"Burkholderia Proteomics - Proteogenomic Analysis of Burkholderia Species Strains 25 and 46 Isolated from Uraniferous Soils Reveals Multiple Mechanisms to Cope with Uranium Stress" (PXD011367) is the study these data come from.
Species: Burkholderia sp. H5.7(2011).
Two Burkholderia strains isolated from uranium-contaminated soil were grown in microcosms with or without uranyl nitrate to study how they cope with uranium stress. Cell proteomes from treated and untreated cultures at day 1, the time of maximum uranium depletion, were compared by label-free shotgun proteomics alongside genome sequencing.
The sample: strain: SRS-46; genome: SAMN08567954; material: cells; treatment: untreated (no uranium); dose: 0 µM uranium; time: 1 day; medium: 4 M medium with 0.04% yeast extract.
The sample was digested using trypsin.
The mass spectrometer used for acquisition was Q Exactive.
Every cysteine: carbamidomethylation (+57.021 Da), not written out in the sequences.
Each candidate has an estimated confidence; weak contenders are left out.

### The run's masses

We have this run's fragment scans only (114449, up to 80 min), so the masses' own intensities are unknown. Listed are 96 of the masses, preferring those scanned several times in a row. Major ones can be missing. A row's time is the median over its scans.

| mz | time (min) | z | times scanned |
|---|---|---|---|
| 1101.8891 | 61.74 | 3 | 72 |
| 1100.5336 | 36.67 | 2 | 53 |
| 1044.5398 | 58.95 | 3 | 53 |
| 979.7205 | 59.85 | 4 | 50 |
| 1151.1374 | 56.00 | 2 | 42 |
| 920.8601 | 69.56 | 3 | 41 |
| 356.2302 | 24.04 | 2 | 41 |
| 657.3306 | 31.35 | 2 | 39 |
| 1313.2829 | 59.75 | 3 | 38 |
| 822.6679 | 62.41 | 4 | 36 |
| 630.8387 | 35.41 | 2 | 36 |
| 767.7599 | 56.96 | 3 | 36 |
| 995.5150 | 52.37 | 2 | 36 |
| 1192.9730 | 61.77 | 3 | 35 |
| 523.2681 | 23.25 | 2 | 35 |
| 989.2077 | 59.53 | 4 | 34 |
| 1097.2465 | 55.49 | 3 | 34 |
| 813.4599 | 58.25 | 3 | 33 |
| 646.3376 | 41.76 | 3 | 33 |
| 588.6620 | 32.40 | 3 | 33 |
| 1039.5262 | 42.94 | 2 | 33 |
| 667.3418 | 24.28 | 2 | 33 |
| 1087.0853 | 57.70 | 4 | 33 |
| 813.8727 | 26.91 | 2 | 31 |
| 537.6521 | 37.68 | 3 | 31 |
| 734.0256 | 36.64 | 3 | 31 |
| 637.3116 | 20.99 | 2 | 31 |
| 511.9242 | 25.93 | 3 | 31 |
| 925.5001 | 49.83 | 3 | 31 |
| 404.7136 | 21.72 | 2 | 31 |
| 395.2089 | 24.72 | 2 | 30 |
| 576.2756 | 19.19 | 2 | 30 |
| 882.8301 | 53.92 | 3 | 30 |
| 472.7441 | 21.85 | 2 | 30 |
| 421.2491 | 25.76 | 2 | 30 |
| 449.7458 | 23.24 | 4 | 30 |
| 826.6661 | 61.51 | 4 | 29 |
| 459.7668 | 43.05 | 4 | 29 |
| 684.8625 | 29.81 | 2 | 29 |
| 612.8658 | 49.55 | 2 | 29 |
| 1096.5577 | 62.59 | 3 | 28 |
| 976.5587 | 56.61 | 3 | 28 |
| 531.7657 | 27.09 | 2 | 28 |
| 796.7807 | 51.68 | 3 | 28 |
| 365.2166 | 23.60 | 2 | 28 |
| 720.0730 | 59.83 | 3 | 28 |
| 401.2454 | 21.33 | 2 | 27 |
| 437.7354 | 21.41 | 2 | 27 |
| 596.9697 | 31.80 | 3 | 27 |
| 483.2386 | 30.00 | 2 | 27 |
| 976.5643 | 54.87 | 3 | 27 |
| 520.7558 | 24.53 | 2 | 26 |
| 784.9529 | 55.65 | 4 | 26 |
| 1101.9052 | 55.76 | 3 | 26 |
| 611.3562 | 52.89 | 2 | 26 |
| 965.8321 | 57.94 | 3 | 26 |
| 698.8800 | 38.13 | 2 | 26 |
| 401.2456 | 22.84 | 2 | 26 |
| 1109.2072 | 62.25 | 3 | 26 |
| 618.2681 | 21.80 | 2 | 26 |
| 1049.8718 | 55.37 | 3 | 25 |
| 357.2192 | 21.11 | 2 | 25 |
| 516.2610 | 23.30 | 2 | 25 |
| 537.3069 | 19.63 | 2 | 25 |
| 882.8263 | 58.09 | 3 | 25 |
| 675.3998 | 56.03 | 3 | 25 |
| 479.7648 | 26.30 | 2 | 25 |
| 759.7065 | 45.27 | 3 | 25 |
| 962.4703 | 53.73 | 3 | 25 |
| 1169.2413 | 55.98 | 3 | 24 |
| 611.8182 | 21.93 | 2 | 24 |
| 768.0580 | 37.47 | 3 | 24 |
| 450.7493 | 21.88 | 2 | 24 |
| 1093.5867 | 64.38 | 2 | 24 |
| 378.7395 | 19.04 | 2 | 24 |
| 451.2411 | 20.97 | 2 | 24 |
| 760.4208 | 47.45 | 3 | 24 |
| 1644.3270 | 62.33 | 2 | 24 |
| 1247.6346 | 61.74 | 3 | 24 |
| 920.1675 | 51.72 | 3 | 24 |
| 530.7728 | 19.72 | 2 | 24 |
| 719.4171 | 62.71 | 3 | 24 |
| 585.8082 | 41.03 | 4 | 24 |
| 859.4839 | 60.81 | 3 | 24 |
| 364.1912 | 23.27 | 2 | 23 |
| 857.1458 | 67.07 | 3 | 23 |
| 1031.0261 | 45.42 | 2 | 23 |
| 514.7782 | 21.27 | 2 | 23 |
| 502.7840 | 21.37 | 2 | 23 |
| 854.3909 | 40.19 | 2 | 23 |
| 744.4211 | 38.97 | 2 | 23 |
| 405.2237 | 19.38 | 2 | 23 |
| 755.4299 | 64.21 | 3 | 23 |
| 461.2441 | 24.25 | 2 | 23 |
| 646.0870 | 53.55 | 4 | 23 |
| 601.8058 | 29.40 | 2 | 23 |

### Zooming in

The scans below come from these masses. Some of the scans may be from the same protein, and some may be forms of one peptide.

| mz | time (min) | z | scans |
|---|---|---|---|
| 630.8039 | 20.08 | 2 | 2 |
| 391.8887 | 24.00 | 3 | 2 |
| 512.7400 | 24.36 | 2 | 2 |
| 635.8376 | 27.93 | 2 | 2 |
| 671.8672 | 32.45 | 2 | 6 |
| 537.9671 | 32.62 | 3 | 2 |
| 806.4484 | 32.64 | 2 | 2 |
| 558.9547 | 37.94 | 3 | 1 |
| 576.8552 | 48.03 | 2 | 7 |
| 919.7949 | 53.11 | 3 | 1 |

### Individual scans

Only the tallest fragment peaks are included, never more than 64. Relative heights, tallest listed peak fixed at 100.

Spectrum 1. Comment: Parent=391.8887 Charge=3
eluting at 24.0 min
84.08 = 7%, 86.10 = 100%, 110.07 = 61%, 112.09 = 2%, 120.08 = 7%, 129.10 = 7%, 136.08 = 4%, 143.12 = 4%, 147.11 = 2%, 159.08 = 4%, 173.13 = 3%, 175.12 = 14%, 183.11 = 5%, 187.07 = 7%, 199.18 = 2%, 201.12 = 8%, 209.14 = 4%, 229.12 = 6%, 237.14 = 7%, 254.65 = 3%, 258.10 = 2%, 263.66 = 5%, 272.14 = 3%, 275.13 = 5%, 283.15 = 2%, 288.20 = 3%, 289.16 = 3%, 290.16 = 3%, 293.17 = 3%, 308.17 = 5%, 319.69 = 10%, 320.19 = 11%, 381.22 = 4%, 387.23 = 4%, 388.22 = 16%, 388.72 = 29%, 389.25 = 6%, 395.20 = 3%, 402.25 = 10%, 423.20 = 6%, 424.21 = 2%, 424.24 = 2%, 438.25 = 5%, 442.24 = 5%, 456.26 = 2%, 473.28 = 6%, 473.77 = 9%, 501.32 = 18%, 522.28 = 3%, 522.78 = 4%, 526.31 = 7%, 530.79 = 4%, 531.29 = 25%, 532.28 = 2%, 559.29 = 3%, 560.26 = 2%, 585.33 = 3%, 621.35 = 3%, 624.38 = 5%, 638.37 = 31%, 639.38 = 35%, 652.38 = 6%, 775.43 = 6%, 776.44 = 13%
Peak identities: imm(L/I) 86.10, imm(H) 110.07, imm(R-NH3) 112.09, int(DA-CO) 159.08, y1 175.12, int(DA) 187.07, a2 201.12, int(VH-CO) 209.14, b2 229.12, int(VH) 237.14, y2-NH3 272.14, int(HH) 275.13, y2 289.16, int(AVH) 308.17, y5++ 319.69, y6++ 388.22, y3 402.25, int(DAVH) 423.20, y4 501.32, y9++ 530.79, y5-NH3 621.35, y5 638.37, y6 775.43
First choice: IDAVHHVLNR (99%)
Source protein: ATP-dependent protease (WJ35_13085, A0A1B4LFI5, Burkholderia ubonensis)

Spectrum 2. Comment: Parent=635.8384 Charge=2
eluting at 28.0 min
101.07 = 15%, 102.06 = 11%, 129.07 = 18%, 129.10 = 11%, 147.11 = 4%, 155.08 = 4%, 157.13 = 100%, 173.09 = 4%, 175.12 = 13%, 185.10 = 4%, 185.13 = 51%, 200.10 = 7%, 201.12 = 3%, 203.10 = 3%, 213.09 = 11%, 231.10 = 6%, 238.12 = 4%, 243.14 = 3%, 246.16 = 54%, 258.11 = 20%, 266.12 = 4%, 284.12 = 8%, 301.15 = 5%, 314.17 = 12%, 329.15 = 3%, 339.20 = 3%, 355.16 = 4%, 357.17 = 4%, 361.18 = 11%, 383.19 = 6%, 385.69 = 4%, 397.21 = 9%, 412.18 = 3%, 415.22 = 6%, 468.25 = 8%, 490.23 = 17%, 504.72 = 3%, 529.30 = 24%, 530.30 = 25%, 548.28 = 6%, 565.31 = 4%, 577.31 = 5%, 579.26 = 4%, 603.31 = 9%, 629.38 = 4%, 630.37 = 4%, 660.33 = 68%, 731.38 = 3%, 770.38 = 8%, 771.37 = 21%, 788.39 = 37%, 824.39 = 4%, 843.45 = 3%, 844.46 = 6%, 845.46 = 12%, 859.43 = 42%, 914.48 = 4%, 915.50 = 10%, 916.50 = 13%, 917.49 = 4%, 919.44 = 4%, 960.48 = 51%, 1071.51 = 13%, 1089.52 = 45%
Peak identities: a2 101.07, imm(E) 102.06, b2 129.07, y1-H2O 129.10, y1 147.11, b3 258.11, b4 357.17, y4-NH3 415.22, y5 529.30, y8 843.45
First choice: GAEVASQVPGVEK (90%)
Source protein: BON domain protein (WJ53_23645, A0AB73FQ96, Burkholderia ubonensis)

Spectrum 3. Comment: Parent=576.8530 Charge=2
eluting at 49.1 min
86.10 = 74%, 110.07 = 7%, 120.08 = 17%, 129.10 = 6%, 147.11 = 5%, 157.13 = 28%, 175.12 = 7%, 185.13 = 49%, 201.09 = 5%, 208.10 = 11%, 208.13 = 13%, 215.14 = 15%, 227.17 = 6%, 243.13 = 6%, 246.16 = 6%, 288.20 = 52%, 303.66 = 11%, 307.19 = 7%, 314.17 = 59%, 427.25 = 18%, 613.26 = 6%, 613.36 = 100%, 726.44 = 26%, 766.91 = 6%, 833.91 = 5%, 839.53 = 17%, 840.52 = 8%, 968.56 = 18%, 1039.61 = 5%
Peak identities: imm(L/I) 86.10, a2 157.13, y1 175.12, b2 185.13, int(AE) 201.09, int(EL-CO) 215.14, int(LL) 227.17, int(EL) 243.13, y2 288.20, y5++ 307.19, b3 314.17, b4 427.25, y5 613.36, y6 726.44, y7 839.53, y9 1039.61
First choice: LAELLPLDLR (99%)
Source protein: ATP-dependent protease (WJ35_13085, A0A1B4LFI5, Burkholderia ubonensis)

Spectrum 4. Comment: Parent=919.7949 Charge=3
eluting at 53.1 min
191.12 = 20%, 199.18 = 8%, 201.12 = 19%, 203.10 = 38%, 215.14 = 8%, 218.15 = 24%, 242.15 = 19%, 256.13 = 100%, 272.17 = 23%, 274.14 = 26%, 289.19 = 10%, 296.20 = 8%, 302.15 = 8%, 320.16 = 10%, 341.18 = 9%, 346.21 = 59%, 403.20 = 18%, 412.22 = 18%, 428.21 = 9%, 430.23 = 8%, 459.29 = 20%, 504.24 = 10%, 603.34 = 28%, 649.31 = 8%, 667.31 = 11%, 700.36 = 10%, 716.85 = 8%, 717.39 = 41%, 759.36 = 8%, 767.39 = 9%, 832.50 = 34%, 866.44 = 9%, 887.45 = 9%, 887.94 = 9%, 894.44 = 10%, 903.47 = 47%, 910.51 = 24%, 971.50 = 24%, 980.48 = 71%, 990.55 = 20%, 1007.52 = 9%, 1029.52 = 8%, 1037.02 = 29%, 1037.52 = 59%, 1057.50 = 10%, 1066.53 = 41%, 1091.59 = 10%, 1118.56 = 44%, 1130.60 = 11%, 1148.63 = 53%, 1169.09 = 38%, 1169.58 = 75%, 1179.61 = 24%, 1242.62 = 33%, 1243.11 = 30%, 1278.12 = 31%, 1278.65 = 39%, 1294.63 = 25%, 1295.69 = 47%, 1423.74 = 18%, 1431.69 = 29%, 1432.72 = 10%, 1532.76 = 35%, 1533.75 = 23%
Peak identities: y2-NH3 201.12, b2 203.10, int(IT) 215.14, y2 218.15, int(QI) 242.15, b3-H2O 256.13, b3 274.14, y3 289.19, int(TAF-H2O) 302.15, int(TAF) 320.16, y4 346.21, b4-H2O 403.20, int(LGEQ) 428.21, y5 459.29, b5-H2O 504.24, y7 603.34, b6-H2O 667.31, y8-NH3 700.36, y8 717.39, y16++ 887.45, y9 903.47, y18++ 980.48, y19++ 1037.02, y19++ isotope 1037.52, y10 1066.53, y20++ 1118.56, y21++ 1169.09, y11 1179.61, y22++ 1242.62, y23++ 1278.12, y12 1294.63, y13 1431.69, y14 1532.76
First choice: TTAFTYLGEQITHDIYWNGSIGAAK (99%)
Source protein: Enoyl-[acyl-carrier-protein] reductase [NADH] (fabV, A0AAW3NWH1, Burkholderia ubonensis)

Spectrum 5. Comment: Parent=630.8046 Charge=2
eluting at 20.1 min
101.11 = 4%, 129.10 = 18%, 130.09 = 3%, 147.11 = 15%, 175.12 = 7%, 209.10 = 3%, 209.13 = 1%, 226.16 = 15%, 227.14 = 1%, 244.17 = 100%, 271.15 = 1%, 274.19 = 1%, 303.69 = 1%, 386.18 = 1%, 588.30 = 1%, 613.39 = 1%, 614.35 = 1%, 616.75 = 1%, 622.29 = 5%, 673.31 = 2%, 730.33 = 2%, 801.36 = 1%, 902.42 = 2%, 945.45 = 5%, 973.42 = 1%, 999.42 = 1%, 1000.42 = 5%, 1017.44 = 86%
Peak identities: no assignments
First choice: unknown

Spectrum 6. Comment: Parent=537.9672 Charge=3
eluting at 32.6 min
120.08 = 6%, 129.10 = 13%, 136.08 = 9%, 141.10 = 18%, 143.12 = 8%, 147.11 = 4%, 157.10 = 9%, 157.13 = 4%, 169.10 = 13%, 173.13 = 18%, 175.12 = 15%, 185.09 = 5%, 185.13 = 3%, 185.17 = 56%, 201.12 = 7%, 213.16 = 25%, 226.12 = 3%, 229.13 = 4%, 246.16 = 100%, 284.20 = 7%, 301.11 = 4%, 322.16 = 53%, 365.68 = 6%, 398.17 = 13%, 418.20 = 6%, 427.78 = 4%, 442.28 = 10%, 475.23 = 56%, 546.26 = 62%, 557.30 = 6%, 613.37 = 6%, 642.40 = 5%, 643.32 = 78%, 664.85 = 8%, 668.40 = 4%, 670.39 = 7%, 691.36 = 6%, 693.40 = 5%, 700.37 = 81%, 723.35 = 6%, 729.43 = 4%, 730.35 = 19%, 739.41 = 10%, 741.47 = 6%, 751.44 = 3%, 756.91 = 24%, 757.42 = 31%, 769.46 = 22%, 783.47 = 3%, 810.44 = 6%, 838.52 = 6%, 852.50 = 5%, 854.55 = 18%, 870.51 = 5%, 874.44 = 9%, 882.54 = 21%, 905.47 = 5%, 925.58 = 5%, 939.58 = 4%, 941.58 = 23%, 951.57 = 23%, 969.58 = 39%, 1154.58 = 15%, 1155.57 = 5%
Peak identities: no assignments
First choice: unknown

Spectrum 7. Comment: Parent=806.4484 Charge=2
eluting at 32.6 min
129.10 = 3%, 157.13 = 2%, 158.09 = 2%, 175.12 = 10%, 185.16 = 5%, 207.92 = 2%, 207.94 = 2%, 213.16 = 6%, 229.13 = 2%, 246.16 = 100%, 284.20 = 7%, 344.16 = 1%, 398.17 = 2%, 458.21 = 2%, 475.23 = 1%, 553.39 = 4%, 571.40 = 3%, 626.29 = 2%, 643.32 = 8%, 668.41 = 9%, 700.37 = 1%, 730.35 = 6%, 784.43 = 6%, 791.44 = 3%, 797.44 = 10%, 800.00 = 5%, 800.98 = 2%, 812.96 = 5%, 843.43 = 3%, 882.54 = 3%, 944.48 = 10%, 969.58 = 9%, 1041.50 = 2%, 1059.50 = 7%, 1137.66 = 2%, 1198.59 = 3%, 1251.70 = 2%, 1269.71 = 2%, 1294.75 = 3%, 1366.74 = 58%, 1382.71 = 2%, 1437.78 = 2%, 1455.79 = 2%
Peak identities: no assignments
First choice: unknown

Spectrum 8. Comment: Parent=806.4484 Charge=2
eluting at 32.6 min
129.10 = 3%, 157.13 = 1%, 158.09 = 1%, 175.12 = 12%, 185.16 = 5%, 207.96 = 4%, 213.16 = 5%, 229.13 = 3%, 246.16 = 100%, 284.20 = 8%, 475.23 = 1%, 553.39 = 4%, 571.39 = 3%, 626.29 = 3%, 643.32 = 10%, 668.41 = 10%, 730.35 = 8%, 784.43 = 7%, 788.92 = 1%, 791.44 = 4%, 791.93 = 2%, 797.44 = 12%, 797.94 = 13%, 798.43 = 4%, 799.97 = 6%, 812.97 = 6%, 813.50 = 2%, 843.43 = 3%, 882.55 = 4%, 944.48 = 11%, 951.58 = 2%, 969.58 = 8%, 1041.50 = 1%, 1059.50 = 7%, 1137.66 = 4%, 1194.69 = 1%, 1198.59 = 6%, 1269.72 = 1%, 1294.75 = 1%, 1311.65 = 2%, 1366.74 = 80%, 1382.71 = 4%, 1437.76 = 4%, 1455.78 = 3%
Peak identities: no assignments
First choice: unknown

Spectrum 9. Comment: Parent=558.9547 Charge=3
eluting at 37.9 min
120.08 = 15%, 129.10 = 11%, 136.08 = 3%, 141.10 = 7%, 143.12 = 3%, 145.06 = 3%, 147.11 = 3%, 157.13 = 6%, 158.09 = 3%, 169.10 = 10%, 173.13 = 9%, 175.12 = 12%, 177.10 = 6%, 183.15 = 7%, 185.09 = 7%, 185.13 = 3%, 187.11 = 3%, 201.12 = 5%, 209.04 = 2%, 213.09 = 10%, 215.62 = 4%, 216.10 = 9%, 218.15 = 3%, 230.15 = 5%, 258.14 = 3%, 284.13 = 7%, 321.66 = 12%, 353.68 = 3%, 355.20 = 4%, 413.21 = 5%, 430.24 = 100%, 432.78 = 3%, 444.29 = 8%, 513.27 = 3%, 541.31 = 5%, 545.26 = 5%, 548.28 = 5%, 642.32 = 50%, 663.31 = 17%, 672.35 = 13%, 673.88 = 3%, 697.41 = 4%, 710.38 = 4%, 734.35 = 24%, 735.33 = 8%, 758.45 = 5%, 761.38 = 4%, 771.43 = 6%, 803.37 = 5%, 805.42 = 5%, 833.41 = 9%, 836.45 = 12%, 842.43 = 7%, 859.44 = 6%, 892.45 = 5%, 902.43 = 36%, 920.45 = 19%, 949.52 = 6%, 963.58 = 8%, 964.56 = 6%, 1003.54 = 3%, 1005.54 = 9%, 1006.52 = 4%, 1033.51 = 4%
Peak identities: imm(Y) 136.08, int(PA-CO) 141.10, y1-NH3 158.09, int(PA) 169.10, int(SI-CO) 173.13, y1 175.12, int(PD-CO) 185.09, int(VS) 187.11, int(SI) 201.12, int(PD) 213.09, y4++ 215.62, int(AVS) 258.14, int(DPA) 284.13, y6++ 321.66, y4-NH3 413.21, y4 430.24, y5 545.26, b4 548.28, y6 642.32, b5 663.31, b6 734.35, a7 805.42, b7 833.41, y8 842.43, a8 892.45, b8-H2O 902.43, b8 920.45, a9 1005.54, b9 1033.51
First choice: YRLDDAVSIPDPASR (99%)
Source protein: Alpha-amylase (C5615_24925, A0A2S8IJI9, Burkholderia cepacia)

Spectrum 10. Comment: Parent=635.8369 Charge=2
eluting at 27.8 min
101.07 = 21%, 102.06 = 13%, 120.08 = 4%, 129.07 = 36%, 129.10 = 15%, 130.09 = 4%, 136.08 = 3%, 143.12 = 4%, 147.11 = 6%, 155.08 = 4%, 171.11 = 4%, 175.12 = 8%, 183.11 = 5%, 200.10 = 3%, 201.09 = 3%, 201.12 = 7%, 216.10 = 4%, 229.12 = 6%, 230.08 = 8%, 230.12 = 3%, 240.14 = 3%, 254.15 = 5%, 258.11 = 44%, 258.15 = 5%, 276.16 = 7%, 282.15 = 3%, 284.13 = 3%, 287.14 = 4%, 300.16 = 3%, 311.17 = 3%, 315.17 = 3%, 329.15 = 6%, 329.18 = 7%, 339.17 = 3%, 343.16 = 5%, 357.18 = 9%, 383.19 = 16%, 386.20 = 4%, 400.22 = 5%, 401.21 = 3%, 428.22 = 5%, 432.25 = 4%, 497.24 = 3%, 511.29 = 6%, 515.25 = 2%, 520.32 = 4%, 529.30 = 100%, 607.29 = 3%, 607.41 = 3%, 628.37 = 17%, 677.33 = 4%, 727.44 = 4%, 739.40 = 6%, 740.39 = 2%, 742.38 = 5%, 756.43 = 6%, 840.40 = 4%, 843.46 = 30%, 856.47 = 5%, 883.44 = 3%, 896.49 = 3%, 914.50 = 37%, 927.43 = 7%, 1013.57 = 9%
Same precursor as scan 2 and at about the same time. Shared peaks include that scan's b2, b3, b4, y1, y5 and y8.
Peak identities: a2 101.07, imm(E) 102.06, b2 129.07, y1-H2O 129.10, y1-NH3 130.09, int(VA-CO) 143.12, y1 147.11, int(PG) 155.08, int(VA) 171.11, int(AE) 201.09, int(EV-CO) 201.12, int(SQ) 216.10, int(EV) 229.12, a3 230.12, int(VPG) 254.15, b3 258.11, y2-H2O 258.15, y2 276.16, int(AEV-H2O) 282.15, int(ASQ) 287.14, int(AEV) 300.16, int(SQV) 315.17, a4 329.18, b4-H2O 339.17, b4 357.18, int(PGVE) 383.19, int(VASQ) 386.20, a5 400.22, b5 428.22, y4 432.25, b6-H2O 497.24, y5-H2O 511.29, b6 515.25, y5 529.30, y6 628.37, y7-NH3 739.40, b8 742.38, y7 756.43, y8 843.46, y9-H2O 896.49, y9 914.50, y10 1013.57
First choice: GAEVASQVPGVEK (99%)
Source protein: BON domain protein (WJ53_23645, A0AB73FQ96, Burkholderia ubonensis)

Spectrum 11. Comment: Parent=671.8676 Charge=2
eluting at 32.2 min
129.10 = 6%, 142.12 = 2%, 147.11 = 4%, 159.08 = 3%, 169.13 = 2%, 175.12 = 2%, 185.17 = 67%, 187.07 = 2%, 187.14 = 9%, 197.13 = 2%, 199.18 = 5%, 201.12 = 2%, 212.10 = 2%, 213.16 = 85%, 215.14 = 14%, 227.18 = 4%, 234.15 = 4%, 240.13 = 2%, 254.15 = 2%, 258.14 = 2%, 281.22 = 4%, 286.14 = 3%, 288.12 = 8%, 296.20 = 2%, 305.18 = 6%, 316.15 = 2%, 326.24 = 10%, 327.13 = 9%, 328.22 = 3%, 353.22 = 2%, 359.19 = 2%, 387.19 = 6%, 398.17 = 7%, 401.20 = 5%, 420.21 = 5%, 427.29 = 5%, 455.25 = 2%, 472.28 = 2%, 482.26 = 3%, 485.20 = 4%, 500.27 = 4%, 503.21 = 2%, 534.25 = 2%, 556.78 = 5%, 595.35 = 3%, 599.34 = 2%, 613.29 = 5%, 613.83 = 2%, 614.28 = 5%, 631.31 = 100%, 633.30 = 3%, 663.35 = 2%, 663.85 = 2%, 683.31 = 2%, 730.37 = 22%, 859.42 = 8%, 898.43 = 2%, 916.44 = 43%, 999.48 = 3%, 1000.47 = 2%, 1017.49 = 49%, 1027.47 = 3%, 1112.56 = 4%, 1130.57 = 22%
Peak identities: y1-H2O 129.10, y1 147.11, int(TG) 159.08, int(VP-CO) 169.13, a2 185.17, int(GE) 187.07, int(LT-CO) 187.14, int(VP) 197.13, int(LL-CO) 199.18, int(PN) 212.10, b2 213.16, int(LT) 215.14, int(LL) 227.18, y2 234.15, int(GEV) 286.14, int(TGE) 288.12, y3 305.18, y6++ 316.15, b3 326.24, int(PND) 327.13, int(LLT) 328.22, int(TGEV) 387.19, int(PNDA) 398.17, int(LTGE) 401.20, y4 420.21, b4 427.29, int(PNDAS) 485.20, y5 534.25, y11-H2O++ 556.78, b6-H2O 595.35, y6-NH3 614.28, y6 631.31, prec-NH3++ 663.35, y7 730.37, y8 859.42, y9-H2O 898.43, y9 916.44, y10-H2O 999.48, y10-NH3 1000.47, y10 1017.49, y11-H2O 1112.56, y11 1130.57
First choice: VLLTGEVPNDASK (99%)
Source protein: BON domain protein (WJ53_23645, A0AB73FQ96, Burkholderia ubonensis)

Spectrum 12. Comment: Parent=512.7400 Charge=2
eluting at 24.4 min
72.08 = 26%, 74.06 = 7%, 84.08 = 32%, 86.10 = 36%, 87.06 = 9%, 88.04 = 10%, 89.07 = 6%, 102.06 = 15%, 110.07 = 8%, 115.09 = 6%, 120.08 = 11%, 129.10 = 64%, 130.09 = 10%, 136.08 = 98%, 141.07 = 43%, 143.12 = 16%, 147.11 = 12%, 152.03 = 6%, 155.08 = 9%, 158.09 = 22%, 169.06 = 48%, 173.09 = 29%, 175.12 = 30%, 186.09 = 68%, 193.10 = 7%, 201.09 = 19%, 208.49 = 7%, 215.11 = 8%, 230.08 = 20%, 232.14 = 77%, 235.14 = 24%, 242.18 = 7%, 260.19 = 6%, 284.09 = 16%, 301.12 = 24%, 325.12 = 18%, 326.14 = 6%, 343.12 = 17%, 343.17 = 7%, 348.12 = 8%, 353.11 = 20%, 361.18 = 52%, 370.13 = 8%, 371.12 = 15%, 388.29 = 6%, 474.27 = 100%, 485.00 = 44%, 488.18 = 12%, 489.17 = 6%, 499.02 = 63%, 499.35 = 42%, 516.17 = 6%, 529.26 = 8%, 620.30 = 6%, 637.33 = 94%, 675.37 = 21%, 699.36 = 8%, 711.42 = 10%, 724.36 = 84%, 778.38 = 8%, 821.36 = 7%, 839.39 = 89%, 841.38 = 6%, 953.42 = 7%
Peak identities: imm(L/I) 86.10, imm(N) 87.06, imm(D) 88.04, imm(E) 102.06, imm(Y) 136.08, a2 158.09, b2-NH3 169.06, y1 175.12, b2 186.09, y2-NH3 215.11, int(ND) 230.08, y2 232.14, b3-NH3 284.09, b3 301.12, y3-H2O 343.17, y3 361.18, b4-H2O 370.13, b4-NH3 371.12, y4 474.27, y5-NH3 620.30, y5 637.33, y6 724.36, y7 839.39
First choice: ANDSYLEGR (99%)
Source protein: BON domain protein (WJ53_23645, A0AB73FQ96, Burkholderia ubonensis)

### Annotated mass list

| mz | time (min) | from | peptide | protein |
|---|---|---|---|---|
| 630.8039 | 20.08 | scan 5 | no label | - |
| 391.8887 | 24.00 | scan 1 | IDAVHHVLNR | ATP-dependent protease (A0A1B4LFI5) |
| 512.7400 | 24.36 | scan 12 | ANDSYLEGR | BON domain protein (A0AB73FQ96) |
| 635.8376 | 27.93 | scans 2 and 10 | GAEVASQVPGVEK | BON domain protein (A0AB73FQ96) |
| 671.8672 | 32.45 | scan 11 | VLLTGEVPNDASK | BON domain protein (A0AB73FQ96) |
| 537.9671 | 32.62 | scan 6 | no label | - |
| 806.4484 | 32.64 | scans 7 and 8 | no label | - |
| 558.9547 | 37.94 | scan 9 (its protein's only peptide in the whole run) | YRLDDAVSIPDPASR | Alpha-amylase (A0A2S8IJI9) (rests on one peptide) |
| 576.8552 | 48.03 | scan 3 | LAELLPLDLR | ATP-dependent protease (A0A1B4LFI5) |
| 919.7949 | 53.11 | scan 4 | TTAFTYLGEQITHDIYWNGSIGAAK | fabV |

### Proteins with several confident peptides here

- Scans 1 and 3: 2 peptides of ATP-dependent protease (WJ35_13085, A0A1B4LFI5, Burkholderia ubonensis). These scans cover residues 176-185 and 200-209 of its 213 residues.
- Scans 2, 10, 11 and 12: 3 peptides of BON domain protein (WJ53_23645, A0AB73FQ96, Burkholderia ubonensis). These scans cover residues 88-100, 132-140 and 179-191 of its 266 residues.